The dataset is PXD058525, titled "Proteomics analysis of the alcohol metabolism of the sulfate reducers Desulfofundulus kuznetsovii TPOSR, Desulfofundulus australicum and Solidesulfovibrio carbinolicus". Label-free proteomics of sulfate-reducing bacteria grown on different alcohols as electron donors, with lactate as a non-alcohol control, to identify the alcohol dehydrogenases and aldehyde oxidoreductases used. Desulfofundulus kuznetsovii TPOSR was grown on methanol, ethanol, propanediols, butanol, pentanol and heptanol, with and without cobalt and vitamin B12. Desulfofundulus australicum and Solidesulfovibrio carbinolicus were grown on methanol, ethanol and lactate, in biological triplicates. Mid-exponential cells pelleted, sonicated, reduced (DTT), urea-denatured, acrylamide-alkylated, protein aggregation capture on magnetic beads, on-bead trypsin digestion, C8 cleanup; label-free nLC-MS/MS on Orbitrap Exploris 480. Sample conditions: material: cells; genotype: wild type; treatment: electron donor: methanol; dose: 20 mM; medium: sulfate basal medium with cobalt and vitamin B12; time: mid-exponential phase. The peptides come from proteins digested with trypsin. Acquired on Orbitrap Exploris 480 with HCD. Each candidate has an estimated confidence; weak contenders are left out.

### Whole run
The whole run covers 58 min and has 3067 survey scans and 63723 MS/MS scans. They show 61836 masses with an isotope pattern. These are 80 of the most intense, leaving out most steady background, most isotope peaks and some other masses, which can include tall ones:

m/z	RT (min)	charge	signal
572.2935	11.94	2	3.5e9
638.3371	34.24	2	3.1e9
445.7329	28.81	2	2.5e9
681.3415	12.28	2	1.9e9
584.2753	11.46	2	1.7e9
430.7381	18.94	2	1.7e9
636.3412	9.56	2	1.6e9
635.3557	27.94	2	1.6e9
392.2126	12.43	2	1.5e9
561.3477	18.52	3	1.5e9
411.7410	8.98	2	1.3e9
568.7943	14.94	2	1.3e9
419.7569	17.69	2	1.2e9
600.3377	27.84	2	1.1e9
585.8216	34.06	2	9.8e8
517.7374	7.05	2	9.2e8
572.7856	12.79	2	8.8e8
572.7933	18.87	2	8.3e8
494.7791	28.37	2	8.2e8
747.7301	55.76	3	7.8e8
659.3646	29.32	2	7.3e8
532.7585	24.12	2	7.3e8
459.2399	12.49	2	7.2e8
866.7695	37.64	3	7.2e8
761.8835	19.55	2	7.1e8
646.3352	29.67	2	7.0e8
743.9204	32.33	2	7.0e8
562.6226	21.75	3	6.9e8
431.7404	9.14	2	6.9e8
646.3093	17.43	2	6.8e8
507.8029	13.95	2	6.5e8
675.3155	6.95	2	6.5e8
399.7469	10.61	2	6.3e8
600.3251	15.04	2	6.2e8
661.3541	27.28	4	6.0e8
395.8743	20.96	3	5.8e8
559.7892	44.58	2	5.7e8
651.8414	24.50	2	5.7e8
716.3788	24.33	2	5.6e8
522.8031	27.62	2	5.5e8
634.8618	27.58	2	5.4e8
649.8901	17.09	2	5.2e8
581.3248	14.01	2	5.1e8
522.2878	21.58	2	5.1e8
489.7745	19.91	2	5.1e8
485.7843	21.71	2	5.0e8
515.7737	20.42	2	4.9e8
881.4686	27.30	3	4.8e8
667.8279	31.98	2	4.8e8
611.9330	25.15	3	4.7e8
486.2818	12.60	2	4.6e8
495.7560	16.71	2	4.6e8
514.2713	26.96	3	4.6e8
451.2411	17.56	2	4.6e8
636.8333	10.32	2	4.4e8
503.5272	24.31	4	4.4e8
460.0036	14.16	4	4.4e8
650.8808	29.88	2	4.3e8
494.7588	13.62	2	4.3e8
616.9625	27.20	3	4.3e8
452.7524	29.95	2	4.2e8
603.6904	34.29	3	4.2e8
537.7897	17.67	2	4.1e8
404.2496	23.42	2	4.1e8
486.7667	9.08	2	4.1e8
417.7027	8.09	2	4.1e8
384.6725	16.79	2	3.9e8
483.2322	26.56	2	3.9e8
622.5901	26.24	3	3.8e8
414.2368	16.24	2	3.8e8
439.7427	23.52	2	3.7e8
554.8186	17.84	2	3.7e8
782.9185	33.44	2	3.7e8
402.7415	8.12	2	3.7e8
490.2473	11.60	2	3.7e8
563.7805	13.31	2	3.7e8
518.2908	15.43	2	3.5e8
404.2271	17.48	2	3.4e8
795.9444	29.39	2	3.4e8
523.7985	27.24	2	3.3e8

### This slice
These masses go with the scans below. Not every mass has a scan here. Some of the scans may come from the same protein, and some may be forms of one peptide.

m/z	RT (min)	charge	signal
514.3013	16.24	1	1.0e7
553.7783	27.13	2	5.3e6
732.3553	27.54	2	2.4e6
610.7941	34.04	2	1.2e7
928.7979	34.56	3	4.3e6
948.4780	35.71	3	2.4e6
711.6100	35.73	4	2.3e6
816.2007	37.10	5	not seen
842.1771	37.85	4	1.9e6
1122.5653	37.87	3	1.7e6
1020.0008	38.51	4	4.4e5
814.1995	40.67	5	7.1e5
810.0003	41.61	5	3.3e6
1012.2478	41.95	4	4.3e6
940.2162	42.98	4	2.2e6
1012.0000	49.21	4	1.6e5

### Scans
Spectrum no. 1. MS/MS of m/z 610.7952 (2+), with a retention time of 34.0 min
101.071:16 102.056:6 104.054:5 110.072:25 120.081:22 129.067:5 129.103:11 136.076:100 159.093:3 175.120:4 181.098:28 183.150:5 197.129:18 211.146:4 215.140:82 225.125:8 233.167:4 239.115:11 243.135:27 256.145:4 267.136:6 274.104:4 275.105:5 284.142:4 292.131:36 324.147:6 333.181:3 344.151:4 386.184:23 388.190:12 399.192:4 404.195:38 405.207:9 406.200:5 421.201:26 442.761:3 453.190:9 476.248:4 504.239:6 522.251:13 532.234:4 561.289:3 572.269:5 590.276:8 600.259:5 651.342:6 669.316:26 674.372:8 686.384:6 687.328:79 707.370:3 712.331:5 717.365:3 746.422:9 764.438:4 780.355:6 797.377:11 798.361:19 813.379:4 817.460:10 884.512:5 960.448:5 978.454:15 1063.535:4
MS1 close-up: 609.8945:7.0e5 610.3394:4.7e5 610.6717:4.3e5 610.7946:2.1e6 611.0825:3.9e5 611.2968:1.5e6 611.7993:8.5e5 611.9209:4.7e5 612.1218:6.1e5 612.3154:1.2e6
Proposed peptide: EIYQPWHTF, probability 99%
Ion assignments:
  101.071 immonium Q
  102.056 a1
  110.072 immonium H
  120.081 immonium F
  136.076 immonium Y
  159.093 immonium W
  215.140 a2
  225.125 b2-H2O
  239.115 internal HT
  243.135 b2
  256.145 internal PW-CO
  267.136 y2
  284.142 internal PW
  292.131 internal YQ
  324.147 internal WH
  386.184 y3-H2O
  388.190 b3-H2O
  399.192 y6-H2O(2+)
  404.195 y3
  406.200 b3
  421.201 internal PWH
  522.251 internal PWHT
  572.269 y4-H2O
  590.276 y4
  669.316 y5-H2O
  687.328 y5
  797.377 y6-H2O
  798.361 y6-NH3
  960.448 y7-H2O
  978.454 y7

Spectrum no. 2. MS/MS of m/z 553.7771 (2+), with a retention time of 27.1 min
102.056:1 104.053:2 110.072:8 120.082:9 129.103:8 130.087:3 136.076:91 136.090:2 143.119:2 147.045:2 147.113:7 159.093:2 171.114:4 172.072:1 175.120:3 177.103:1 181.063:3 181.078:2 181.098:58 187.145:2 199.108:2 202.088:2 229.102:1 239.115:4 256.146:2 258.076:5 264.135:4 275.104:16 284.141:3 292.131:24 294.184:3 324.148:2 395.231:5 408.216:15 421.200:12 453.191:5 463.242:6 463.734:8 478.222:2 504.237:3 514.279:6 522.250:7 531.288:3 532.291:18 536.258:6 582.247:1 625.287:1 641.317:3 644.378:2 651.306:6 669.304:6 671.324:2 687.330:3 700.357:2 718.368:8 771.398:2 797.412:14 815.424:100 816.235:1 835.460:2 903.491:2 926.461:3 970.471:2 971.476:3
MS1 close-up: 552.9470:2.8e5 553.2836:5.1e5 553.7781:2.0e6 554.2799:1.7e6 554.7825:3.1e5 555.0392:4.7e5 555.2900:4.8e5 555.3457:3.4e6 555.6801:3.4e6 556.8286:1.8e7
Proposed peptide: YQPWHTFK, probability 99%
Ion assignments:
  110.072 immonium H
  120.082 immonium F
  129.103 y1-H2O
  130.087 y1-NH3
  136.076 immonium Y
  147.113 y1
  159.093 immonium W
  239.115 internal HT
  256.146 internal PW-CO
  264.135 a2
  275.104 b2-NH3
  284.141 internal PW
  292.131 b2
  294.184 y2
  324.148 internal WH
  395.231 y3
  408.216 y6(2+)
  421.200 internal PWH
  463.242 y7-H2O(2+)
  463.734 y7-NH3(2+)
  514.279 y4-H2O
  522.250 internal PWHT
  532.291 y4
  700.357 y5-H2O
  718.368 y5
  797.412 y6-H2O
  815.424 y6
  926.461 y7-NH3

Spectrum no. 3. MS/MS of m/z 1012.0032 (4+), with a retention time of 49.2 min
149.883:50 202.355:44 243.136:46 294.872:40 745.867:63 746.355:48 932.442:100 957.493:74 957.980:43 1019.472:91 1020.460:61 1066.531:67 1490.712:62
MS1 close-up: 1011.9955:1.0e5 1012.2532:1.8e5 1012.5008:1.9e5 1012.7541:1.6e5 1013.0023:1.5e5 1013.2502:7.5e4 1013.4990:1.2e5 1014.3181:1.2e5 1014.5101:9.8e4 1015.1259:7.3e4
Proposed peptide: EIYQPWHTFKDNVGISTDPIVNPNFISPHNFMMR, probability 60%
Ion assignments:
  243.136 b2
  745.867 y12(2+)
  932.442 y7
  957.493 y16(2+)
  1019.472 y8
  1066.531 b18(2+)
  1490.712 y12

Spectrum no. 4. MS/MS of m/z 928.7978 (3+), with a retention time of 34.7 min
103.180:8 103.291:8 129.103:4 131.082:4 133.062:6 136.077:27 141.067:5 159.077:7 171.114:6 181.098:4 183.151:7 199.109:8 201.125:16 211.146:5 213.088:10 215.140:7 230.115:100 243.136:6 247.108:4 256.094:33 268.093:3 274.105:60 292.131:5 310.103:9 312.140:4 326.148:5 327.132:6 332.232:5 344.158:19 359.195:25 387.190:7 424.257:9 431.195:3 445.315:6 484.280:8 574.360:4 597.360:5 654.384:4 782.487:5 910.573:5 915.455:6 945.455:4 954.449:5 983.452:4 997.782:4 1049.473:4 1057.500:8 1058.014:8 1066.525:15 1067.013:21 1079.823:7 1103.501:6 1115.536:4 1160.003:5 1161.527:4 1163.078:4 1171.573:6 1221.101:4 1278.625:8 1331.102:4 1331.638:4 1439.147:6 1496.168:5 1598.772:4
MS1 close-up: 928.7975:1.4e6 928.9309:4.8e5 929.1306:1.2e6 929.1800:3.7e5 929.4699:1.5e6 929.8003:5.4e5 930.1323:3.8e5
Proposed peptide: EIYQPWHTFKDNVGISTDPIVNPN, probability 90%
Ion assignments:
  133.062 y1
  136.077 immonium Y
  213.088 y2-NH3
  215.140 a2
  230.115 y2
  243.136 b2
  326.148 y3-H2O
  327.132 y3-NH3
  344.158 y3
  359.195 internal GIST
  424.257 internal PIVN
  954.449 b7
  1057.500 b18-H2O(2+)
  1058.014 b18-NH3(2+)
  1066.525 b18(2+)
  1163.078 b20-NH3(2+)
  1171.573 b20(2+)
  1221.101 b21(2+)

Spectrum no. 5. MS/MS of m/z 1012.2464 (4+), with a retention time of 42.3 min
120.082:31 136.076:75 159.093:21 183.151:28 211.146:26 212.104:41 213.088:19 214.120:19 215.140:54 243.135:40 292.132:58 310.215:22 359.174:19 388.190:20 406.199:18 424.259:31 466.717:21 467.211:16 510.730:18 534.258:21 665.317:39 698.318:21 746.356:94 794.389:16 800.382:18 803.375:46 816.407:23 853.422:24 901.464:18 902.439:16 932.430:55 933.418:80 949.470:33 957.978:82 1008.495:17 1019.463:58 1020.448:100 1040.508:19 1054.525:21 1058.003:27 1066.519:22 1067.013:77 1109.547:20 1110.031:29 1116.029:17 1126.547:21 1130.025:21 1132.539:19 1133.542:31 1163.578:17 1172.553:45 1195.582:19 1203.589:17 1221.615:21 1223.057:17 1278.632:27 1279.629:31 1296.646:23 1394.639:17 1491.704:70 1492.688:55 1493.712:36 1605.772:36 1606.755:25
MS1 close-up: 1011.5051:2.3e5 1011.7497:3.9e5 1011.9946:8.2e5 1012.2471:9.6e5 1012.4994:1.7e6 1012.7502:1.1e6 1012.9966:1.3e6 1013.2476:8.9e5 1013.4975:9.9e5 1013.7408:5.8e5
Relative to scan 4, this peptide measures about 1261.58 Da heavier. The peaks in common include scan 4's b2 and b18(2+). Shifted by that mass: that scan's y1 to 1394.639 (y11 here), y2 to 1491.704 (y12 here), y3 to 1605.772 (y13 here).
Proposed peptide: EIYQPWHTFKDNVGISTDPIVNPN(deam)FISPHNFMMR, probability 75%; or EIYQPWHTFKDNVGISTDPIVNPNFISPHN(deam)FMMR, probability 5%
Too few site-determining ions to place the modification firmly.
Ion assignments for the first candidate:
  120.082 immonium F
  136.076 immonium Y
  159.093 immonium W
  183.151 internal PI-CO
  211.146 internal PI
  212.104 internal NP
  213.088 internal DP
  214.120 internal NV
  215.140 a2
  243.135 b2
  292.132 internal YQ
  310.215 internal PIV
  388.190 b3-H2O
  406.199 b3
  424.259 internal PIVN
  466.717 y7(2+)
  534.258 b4
  698.318 y5
  746.356 y12(2+)
  800.382 b6-NH3
  803.375 y13(2+)
  932.430 y7
  949.470 b16-H2O(2+)
  957.978 y16(2+)
  1019.463 y8
  1058.003 b18-NH3(2+)
  1066.519 b18(2+)
  1109.547 y19(2+)
  1132.539 y9
  1279.629 y10
  1394.639 y11
  1491.704 y12
  1605.772 y13
  1606.755 y28-NH3(2+)

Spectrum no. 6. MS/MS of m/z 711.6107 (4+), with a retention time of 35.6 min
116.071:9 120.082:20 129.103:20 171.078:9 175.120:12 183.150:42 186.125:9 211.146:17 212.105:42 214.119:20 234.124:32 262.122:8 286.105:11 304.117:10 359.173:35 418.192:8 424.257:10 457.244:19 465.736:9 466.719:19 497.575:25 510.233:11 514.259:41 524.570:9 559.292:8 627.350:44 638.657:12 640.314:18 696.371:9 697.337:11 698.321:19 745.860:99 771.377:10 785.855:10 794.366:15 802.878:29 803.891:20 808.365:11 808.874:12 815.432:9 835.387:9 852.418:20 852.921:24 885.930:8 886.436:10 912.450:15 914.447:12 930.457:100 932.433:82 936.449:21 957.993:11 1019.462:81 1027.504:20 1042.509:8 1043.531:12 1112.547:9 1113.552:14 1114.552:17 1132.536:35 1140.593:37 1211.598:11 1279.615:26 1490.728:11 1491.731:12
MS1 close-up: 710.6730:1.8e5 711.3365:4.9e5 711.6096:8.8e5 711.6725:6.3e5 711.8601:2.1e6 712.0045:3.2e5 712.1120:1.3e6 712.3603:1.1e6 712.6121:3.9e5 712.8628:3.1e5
Proposed peptide: KDNVGISTDPIVNPNFISPHNFMMR, probability 99%
Ion assignments:
  120.082 immonium F
  171.078 b3-NH3(2+)
  175.120 y1
  183.150 internal PI-CO
  186.125 internal NV-CO
  211.146 internal PI
  212.105 internal NP
  214.119 internal NV
  234.124 internal NF-CO
  262.122 internal NF
  286.105 internal STD-H2O
  304.117 internal STD
  359.173 internal PNF
  418.192 y6(2+)
  424.257 internal PIVN
  457.244 b4
  465.736 b9(2+)
  466.719 y7(2+)
  497.575 y12(3+)
  510.233 y8(2+)
  514.259 b5
  559.292 internal PNFIS
  627.350 b6
  638.657 y16(3+)
  640.314 y10(2+)
  696.371 b7-H2O
  697.337 y11(2+)
  698.321 y5
  745.860 y12(2+)
  794.366 y13-NH3(2+)
  802.878 y13(2+)
  815.432 b8
  835.387 y6
  852.418 y14(2+)
  852.921 y14(2+) 13C
  912.450 b9-H2O
  930.457 b9
  932.433 y7
  1019.462 y8
  1027.504 b10
  1114.552 y9-H2O
  1132.536 y9
  1140.593 b11
  1279.615 y10
  1490.728 y12
  1491.731 y12 13C

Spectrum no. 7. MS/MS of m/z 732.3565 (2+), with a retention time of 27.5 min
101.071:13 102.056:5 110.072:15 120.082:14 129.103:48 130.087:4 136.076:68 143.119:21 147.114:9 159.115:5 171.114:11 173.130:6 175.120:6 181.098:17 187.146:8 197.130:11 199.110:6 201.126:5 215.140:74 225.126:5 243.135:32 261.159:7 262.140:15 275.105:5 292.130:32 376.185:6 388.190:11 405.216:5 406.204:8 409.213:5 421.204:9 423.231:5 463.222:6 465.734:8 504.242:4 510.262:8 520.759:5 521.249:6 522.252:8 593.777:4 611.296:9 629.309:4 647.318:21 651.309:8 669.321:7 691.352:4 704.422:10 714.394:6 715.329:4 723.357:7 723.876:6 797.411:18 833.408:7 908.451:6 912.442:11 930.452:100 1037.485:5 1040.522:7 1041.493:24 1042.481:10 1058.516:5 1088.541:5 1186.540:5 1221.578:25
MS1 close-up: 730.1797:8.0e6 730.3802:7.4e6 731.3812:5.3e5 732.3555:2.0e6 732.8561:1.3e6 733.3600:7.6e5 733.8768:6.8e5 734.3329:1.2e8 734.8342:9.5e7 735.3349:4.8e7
Relative to scan 1, this peptide measures about 243.12 Da heavier. The peaks in common include scan 1's b2 and b3. Moved by the same mass: scan 1's y2 to 510.262 (y4 here), y3 to 647.318 (y5 here), y4 to 833.408 (y6 here), y5 to 930.452 (y7 here), y7 to 1221.578 (y9 here).
Proposed peptide: EIYQPWHTFKD, probability 99%
Ion assignments:
  101.071 immonium Q
  102.056 a1
  110.072 immonium H
  120.082 immonium F
  136.076 immonium Y
  215.140 a2
  225.126 b2-H2O
  243.135 b2
  262.140 y2
  292.130 internal YQ
  388.190 b3-H2O
  405.216 internal IYQ
  406.204 b3
  409.213 y3
  421.204 internal PWH
  465.734 y7(2+)
  510.262 y4
  520.759 y8-H2O(2+)
  521.249 y8-NH3(2+)
  522.252 internal PWHT
  611.296 y9(2+)
  629.309 y5-H2O
  647.318 y5
  669.321 internal PWHTF
  723.357 p-H2O(2+)
  833.408 y6
  912.442 y7-H2O
  930.452 y7
  1037.485 b8-H2O
  1040.522 y8-H2O
  1041.493 y8-NH3
  1058.516 y8
  1221.578 y9

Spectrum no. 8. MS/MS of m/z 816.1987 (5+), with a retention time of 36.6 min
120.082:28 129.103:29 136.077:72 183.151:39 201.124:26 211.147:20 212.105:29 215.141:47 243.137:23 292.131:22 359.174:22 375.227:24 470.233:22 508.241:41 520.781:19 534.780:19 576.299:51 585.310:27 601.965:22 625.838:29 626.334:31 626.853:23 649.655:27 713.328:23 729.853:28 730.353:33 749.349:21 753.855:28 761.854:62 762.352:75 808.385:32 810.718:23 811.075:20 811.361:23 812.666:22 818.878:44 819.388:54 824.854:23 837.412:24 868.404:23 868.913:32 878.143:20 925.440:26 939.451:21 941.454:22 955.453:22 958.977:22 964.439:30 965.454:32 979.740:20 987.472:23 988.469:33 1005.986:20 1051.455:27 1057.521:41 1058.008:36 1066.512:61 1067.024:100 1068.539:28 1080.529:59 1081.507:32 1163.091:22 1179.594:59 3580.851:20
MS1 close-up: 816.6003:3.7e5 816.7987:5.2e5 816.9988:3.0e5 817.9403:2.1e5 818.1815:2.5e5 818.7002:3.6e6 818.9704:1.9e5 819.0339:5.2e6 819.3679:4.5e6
Proposed peptide: EIYQPWHTFKDNVGISTDPIVNPNFISPHNFM(ox)M(ox)R, probability 60%
Ion assignments:
  120.082 immonium F
  136.077 immonium Y
  215.141 a2
  243.137 b2
  359.174 internal PNF
  508.241 y12(3+)
  713.328 y11(2+)
  729.853 y12-CH4SO(2+)
  730.353 y12-CH4SO(2+) 13C
  761.854 y12(2+)
  762.352 y12(2+) 13C
  818.878 y13(2+)
  868.404 y14(2+)
  868.913 y14(2+) 13C
  1051.455 y8
  1057.521 b18-H2O(2+)
  1058.008 b18-NH3(2+)
  1066.512 b18(2+)
  1081.507 y18(2+)
  1163.091 b20-NH3(2+)

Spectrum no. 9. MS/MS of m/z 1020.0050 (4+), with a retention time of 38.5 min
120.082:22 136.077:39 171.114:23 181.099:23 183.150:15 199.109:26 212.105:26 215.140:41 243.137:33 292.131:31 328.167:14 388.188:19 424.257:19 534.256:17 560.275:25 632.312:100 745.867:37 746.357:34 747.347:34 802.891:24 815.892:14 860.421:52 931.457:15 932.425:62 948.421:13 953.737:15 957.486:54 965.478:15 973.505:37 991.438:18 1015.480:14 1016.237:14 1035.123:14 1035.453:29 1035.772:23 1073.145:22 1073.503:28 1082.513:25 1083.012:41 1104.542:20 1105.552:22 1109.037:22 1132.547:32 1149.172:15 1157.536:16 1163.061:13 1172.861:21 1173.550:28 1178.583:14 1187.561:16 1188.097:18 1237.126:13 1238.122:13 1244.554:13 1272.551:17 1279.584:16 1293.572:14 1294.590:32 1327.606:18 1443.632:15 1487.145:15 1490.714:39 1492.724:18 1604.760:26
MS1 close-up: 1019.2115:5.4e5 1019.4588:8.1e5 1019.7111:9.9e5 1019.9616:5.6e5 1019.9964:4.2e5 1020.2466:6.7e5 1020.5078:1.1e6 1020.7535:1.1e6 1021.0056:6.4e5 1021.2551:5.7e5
Proposed peptide: EIYQPW(diox)HTFKDNVGISTDPIVNPNFISPHNFMMR, probability 35%
Ion assignments:
  120.082 immonium F
  136.077 immonium Y
  215.140 a2
  243.137 b2
  388.188 b3-H2O
  424.257 internal PIVN
  534.256 b4
  745.867 y12(2+)
  802.891 y13(2+)
  932.425 y7
  957.486 y16(2+)
  965.478 b16-H2O(2+)
  1015.480 p-H2O(4+)
  1073.503 b18-H2O(2+)
  1082.513 b18(2+)
  1083.012 b18(2+) 13C
  1109.037 y19(2+)
  1132.547 y9
  1178.583 b20-H2O(2+)
  1187.561 b20(2+)
  1237.126 b21(2+)
  1279.584 y10
  1490.714 y12
  1604.760 y13

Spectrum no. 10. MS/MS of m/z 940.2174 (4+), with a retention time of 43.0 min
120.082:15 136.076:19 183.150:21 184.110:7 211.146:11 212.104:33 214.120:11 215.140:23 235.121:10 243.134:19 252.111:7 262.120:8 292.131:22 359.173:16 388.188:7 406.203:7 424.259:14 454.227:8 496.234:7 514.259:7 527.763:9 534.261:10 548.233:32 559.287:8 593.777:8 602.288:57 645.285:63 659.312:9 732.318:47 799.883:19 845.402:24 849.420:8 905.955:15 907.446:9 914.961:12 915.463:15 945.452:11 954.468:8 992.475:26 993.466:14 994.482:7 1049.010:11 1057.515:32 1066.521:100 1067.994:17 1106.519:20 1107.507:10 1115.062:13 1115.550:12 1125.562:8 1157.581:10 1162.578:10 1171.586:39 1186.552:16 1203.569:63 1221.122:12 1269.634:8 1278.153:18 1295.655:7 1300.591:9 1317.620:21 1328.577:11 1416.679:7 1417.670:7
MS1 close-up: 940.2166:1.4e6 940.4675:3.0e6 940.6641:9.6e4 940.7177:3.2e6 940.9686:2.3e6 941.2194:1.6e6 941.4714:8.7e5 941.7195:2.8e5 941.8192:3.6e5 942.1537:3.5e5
Compared with scan 4, the neutral mass is about 973.47 Da heavier. The peaks in common include that scan's b2, b7, b18(2+), b20(2+) and b21(2+). Shifted by that mass: scan 4's y1 to 1106.519 (y9 here), y2 to 1203.569 (y10 here), y3 to 1317.620 (y11 here).
Proposed peptide: EIYQPWHTFKDNVGISTDPIVNPNFISPHNFM, probability 90%
Ion assignments:
  120.082 immonium F
  136.076 immonium Y
  183.150 internal PI-CO
  184.110 internal NP-CO
  211.146 internal PI
  212.104 internal NP
  214.120 internal NV
  215.140 a2
  235.121 internal PH
  243.134 b2
  252.111 internal HN
  262.120 internal NF
  292.131 internal YQ
  359.173 internal PNF
  388.188 b3-H2O
  406.203 b3
  424.259 internal PIVN
  496.234 internal PHNF
  534.261 b4
  548.233 y4
  593.777 y10-NH3(2+)
  602.288 y10(2+)
  645.285 y5
  659.312 y11(2+)
  732.318 y6
  845.402 y7
  849.420 b14-H2O(2+)
  905.955 b15-H2O(2+)
  914.961 b15(2+)
  915.463 b15(2+) 13C
  954.468 b7
  992.475 y8
  1057.515 b18-H2O(2+)
  1066.521 b18(2+)
  1106.519 y9
  1115.062 b19(2+)
  1162.578 b20-H2O(2+)
  1171.586 b20(2+)
  1186.552 y10-NH3
  1203.569 y10
  1221.122 b21(2+)
  1269.634 b22-NH3(2+)
  1278.153 b22(2+)
  1300.591 y11-NH3
  1317.620 y11
  1416.679 y12

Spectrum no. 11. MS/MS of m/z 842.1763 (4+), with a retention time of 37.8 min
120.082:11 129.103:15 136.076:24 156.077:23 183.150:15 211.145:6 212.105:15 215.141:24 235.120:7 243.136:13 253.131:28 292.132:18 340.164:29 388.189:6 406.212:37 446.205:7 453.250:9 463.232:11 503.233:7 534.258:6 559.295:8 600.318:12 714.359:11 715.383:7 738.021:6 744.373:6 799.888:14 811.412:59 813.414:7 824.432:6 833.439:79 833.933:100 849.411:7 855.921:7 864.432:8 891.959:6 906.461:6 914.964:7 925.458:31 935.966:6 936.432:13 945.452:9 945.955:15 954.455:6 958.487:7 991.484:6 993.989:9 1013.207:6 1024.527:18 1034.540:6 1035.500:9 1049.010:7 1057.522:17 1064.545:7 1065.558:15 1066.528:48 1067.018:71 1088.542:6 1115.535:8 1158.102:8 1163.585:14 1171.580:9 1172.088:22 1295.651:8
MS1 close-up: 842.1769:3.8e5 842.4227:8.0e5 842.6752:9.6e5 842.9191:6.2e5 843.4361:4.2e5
Compared with scan 10, the neutral mass is about 392.16 Da lighter. Recurring here: that scan's b2, b4, b7, b15(2+), b18(2+) and b20(2+). Moved by the same mass, divided by the ion's charge: scan 10's y8 to 600.318 (y5 here), y9 to 714.359 (y6 here), y10 to 811.412 (y7 here), y10(2+) to 406.212 (y7(2+) here), y11 to 925.458 (y8 here).
Proposed peptide: EIYQPWHTFKDNVGISTDPIVNPNFISPH, probability 99%
Ion assignments:
  120.082 immonium F
  136.076 immonium Y
  156.077 y1
  183.150 internal PI-CO
  211.145 internal PI
  212.105 internal NP
  215.141 a2
  235.120 y2-H2O
  243.136 b2
  253.131 y2
  292.132 internal YQ
  340.164 y3
  388.189 b3-H2O
  406.212 y7(2+)
  453.250 y4
  463.232 y8(2+)
  534.258 b4
  559.295 internal PNFIS
  600.318 y5
  714.359 y6
  811.412 y7
  849.411 b14-H2O(2+)
  906.461 b15-NH3(2+)
  914.964 b15(2+)
  925.458 y8
  936.432 b7-H2O
  954.455 b7
  958.487 b16(2+)
  1024.527 y9
  1057.522 b18-H2O(2+)
  1066.528 b18(2+)
  1171.580 b20(2+)
  1172.088 b20(2+) 13C

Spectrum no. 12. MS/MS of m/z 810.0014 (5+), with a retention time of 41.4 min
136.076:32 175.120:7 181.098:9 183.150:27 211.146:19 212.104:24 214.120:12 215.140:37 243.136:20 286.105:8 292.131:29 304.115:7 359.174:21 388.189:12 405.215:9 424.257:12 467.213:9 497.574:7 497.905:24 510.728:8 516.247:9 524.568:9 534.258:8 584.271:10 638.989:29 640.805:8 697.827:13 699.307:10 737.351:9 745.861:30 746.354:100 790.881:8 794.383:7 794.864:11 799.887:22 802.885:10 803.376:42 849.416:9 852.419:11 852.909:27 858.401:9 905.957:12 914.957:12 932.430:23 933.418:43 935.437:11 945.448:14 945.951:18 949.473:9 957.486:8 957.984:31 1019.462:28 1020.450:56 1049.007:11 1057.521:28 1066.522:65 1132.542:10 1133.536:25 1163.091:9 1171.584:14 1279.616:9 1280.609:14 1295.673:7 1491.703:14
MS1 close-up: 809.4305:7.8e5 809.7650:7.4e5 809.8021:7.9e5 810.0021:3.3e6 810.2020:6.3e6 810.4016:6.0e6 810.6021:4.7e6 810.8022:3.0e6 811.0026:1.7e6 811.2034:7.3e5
Against scan 10, the neutral mass is about 288.13 Da heavier. Recurring here: that scan's b2, b4, b15(2+), b18(2+) and b20(2+). Moved by the same mass: scan 10's y5 to 933.418 (y7 here), y6 to 1020.450 (y8 here), y7 to 1133.536 (y9 here), y8 to 1280.609 (y10 here), y10 to 1491.703 (y12 here).
Proposed peptide: EIYQPWHTFKDNVGISTDPIVNPNFISPHN(deam)FMMR, probability 90%
Ion assignments:
  136.076 immonium Y
  175.120 y1
  183.150 internal PI-CO
  211.146 internal PI
  212.104 internal NP
  214.120 internal NV
  215.140 a2
  243.136 b2
  286.105 internal STD-H2O
  292.131 internal YQ
  304.115 internal STD
  359.174 internal PNF
  388.189 b3-H2O
  405.215 internal IYQ
  424.257 internal PIVN
  467.213 y7(2+)
  497.905 y12(3+)
  510.728 y8(2+)
  516.247 b4-H2O
  534.258 b4
  584.271 y4
  638.989 y16(3+)
  640.805 y10(2+)
  697.827 y11(2+)
  699.307 y5
  737.351 y12-H2O(2+)
  746.354 y12(2+)
  794.383 y13-H2O(2+)
  794.864 y13-NH3(2+)
  803.376 y13(2+)
  849.416 b14-H2O(2+)
  852.419 b22(3+)
  852.909 y14(2+)
  905.957 b15-H2O(2+)
  914.957 b15(2+)
  933.418 y7
  949.473 b16-H2O(2+)
  957.984 y16(2+)
  1020.450 y8
  1057.521 b18-H2O(2+)
  1066.522 b18(2+)
  1133.536 y9
  1163.091 b20-NH3(2+)
  1171.584 b20(2+)
  1280.609 y10
  1491.703 y12

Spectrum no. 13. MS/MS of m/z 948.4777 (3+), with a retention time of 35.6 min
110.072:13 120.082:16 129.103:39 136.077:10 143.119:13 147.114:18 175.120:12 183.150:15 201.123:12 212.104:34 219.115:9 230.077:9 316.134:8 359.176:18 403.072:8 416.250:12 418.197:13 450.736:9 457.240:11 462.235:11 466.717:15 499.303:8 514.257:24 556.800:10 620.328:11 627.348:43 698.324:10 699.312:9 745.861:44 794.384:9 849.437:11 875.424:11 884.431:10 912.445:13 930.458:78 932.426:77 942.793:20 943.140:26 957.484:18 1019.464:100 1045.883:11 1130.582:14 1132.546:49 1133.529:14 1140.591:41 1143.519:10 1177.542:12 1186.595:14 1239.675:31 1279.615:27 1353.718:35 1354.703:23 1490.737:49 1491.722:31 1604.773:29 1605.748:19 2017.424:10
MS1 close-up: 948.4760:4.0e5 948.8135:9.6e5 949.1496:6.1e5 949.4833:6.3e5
Same neutral mass as scan 6, at another charge and at about the same time. Shared peaks include that scan's y6(2+), y7, y7(2+), y8, y9, y10, y12 and y12(2+).
Proposed peptide: KDNVGISTDPIVNPNFISPHNFMMR, probability 99%
Ion assignments:
  110.072 immonium H
  120.082 immonium F
  175.120 y1
  201.123 internal IS
  212.104 internal NP
  230.077 internal DN
  359.176 internal PNF
  418.197 y6(2+)
  457.240 b4
  462.235 internal NFIS
  466.717 y7(2+)
  514.257 b5
  620.328 b12(2+)
  627.348 b6
  698.324 y5
  745.861 y12(2+)
  912.445 b9-H2O
  930.458 b9
  932.426 y7
  942.793 p-NH3(3+)
  957.484 y16(2+)
  1019.464 y8
  1130.582 b21(2+)
  1132.546 y9
  1140.591 b11
  1239.675 b12
  1279.615 y10
  1353.718 b13
  1490.737 y12
  1604.773 y13

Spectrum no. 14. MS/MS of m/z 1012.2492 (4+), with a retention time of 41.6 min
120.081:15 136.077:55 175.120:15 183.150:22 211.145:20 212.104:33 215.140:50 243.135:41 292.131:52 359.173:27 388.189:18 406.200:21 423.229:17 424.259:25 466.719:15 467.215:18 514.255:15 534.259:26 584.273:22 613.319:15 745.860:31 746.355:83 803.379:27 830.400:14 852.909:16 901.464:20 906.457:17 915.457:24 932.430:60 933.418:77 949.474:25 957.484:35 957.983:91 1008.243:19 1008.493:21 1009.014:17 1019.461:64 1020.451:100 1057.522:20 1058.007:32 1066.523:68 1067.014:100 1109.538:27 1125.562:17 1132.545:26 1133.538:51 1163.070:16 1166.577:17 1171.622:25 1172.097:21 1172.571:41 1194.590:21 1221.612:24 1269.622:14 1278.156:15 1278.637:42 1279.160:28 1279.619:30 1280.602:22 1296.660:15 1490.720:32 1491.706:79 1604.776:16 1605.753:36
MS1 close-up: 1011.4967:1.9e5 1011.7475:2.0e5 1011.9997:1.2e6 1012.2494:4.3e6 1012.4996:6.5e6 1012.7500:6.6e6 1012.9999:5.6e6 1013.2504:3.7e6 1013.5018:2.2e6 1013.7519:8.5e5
Proposed peptide: EIYQPWHTFKDNVGISTDPIVNPNFISPHN(deam)FMMR, probability 45%; or EIYQPWHTFKDNVGISTDPIVNPN(deam)FISPHNFMMR, probability 25%; or EIYQPWHTFKDNVGISTDPIVN(deam)PNFISPHNFMMR, probability 10%
Too few site-determining ions to place the modification firmly.
Ion assignments for the first candidate:
  120.081 immonium F
  136.077 immonium Y
  175.120 y1
  183.150 internal PI-CO
  211.145 internal PI
  212.104 internal NP
  215.140 a2
  243.135 b2
  292.131 internal YQ
  359.173 internal PNF
  388.189 b3-H2O
  406.200 b3
  424.259 internal PIVN
  467.215 y7(2+)
  534.259 b4
  584.273 y4
  746.355 y12(2+)
  803.379 y13(2+)
  852.909 y14(2+)
  906.457 b15-NH3(2+)
  933.418 y7
  949.474 b16-H2O(2+)
  957.983 y16(2+)
  1009.014 b17(2+)
  1020.451 y8
  1057.522 b18-H2O(2+)
  1058.007 b18-NH3(2+)
  1066.523 b18(2+)
  1109.538 y19(2+)
  1133.538 y9
  1163.070 b20-NH3(2+)
  1194.590 y21(2+)
  1269.622 b22-NH3(2+)
  1278.156 b22(2+)
  1280.602 y10
  1491.706 y12
  1605.753 y13

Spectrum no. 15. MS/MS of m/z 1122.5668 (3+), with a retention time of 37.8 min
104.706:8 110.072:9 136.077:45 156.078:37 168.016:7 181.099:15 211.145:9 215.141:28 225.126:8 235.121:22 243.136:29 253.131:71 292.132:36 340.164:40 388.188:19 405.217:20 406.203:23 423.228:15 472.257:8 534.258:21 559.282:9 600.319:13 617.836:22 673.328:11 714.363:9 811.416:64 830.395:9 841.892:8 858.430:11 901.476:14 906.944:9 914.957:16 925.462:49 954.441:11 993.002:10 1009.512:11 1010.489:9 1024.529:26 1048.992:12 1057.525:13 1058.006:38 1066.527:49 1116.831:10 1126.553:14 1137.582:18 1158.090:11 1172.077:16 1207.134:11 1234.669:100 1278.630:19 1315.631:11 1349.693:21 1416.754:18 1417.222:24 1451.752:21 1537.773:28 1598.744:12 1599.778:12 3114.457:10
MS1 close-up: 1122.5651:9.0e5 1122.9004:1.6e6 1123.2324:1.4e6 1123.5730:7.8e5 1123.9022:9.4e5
Same neutral mass as scan 11, at another charge and at about the same time. Shared peaks include scan 11's y1, y2, y3, y5, y6, y7, y8 and y9.
Proposed peptide: EIYQPWHTFKDNVGISTDPIVNPNFISPH, probability 99%
Ion assignments:
  110.072 immonium H
  136.077 immonium Y
  156.078 y1
  211.145 internal PI
  215.141 a2
  225.126 b2-H2O
  235.121 y2-H2O
  243.136 b2
  253.131 y2
  292.132 internal YQ
  340.164 y3
  388.188 b3-H2O
  405.217 internal IYQ
  406.203 b3
  472.257 internal PNFI
  534.258 b4
  600.319 y5
  617.836 y11(2+)
  714.363 y6
  811.416 y7
  914.957 b15(2+)
  925.462 y8
  1009.512 y19-H2O(2+)
  1024.529 y9
  1058.006 b18-NH3(2+)
  1066.527 b18(2+)
  1234.669 y11
  1349.693 y12
  1537.773 y14

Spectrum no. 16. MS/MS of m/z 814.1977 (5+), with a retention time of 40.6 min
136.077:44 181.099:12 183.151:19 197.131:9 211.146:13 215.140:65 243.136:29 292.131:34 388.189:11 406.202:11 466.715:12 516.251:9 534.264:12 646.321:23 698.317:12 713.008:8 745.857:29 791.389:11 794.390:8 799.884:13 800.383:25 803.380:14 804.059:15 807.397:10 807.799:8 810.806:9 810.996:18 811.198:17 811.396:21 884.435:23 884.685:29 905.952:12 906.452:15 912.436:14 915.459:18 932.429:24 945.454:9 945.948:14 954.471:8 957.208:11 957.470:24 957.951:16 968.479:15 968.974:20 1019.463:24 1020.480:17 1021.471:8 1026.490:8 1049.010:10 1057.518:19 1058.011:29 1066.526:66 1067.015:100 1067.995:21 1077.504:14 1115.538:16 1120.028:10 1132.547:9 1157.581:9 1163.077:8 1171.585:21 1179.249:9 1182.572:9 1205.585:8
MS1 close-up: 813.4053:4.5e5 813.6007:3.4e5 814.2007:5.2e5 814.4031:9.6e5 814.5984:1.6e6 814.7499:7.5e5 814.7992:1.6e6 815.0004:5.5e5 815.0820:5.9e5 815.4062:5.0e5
Proposed peptide: EIYQPWHTFKDNVGISTDPIVNPNFISPHNFMMR plus a sodium ion in place of a proton (+21.982 Da), site not determined, probability 40%
Ion assignments:
  136.077 immonium Y
  215.140 a2
  243.136 b2
  388.189 b3-H2O
  406.202 b3
  466.715 y7(2+)
  516.251 b4-H2O
  534.264 b4
  698.317 y5
  745.857 y12(2+)
  905.952 b15-H2O(2+)
  906.452 b15-NH3(2+)
  932.429 y7
  1019.463 y8
  1067.995 y18-NH3(2+)
  1077.504 b18(2+)
  1120.028 y19(2+)
  1132.547 y9
  1182.572 b20(2+)

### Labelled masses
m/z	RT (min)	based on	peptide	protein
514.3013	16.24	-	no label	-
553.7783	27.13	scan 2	YQPWHTFK	aprA
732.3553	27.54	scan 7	EIYQPWHTFKD	aprA
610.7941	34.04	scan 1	EIYQPWHTF	aprA
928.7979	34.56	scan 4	EIYQPWHTFKDNVGISTDPIVNPN	aprA
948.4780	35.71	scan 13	KDNVGISTDPIVNPNFISPHNFMMR	aprA
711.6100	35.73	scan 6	KDNVGISTDPIVNPNFISPHNFMMR	aprA
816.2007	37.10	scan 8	EIYQPWHTFKDNVGISTDPIVNPNFISPHNFM(ox)M(ox)R (uncertain)	aprA, if the peptide is right
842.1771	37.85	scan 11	EIYQPWHTFKDNVGISTDPIVNPNFISPH	aprA
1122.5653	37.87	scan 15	EIYQPWHTFKDNVGISTDPIVNPNFISPH	aprA
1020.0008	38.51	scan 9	EIYQPW(diox)HTFKDNVGISTDPIVNPNFISPHNFMMR (only a guess)	aprA, if the peptide is right
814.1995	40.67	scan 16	EIYQPWHTFKDNVGISTDPIVNPNFISPHNFMMR plus a sodium ion in place of a proton (+21.982 Da), site not determined (only a guess)	aprA, if the peptide is right
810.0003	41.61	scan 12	EIYQPWHTFKDNVGISTDPIVNPNFISPHN(deam)FMMR	aprA
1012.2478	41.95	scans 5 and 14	EIYQPWHTFKDNVGISTDPIVNPN(deam)FISPHNFMMR (uncertain)	aprA, if the peptide is right
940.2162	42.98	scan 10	EIYQPWHTFKDNVGISTDPIVNPNFISPHNFM	aprA
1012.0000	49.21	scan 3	EIYQPWHTFKDNVGISTDPIVNPNFISPHNFMMR (uncertain)	aprA, if the peptide is right

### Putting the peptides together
- Scans 1, 2, 4, 6, 7, 10, 11, 12, 13, 14 and 15: 8 peptides of Adenylyl-sulfate reductase subunit alpha (aprA, A0A4P6HRV0, Solidesulfovibrio carbinolicus). These scans cover residues 510-543 of its 666 residues. Scans 3, 5, 8, 9 and 16 may belong here too.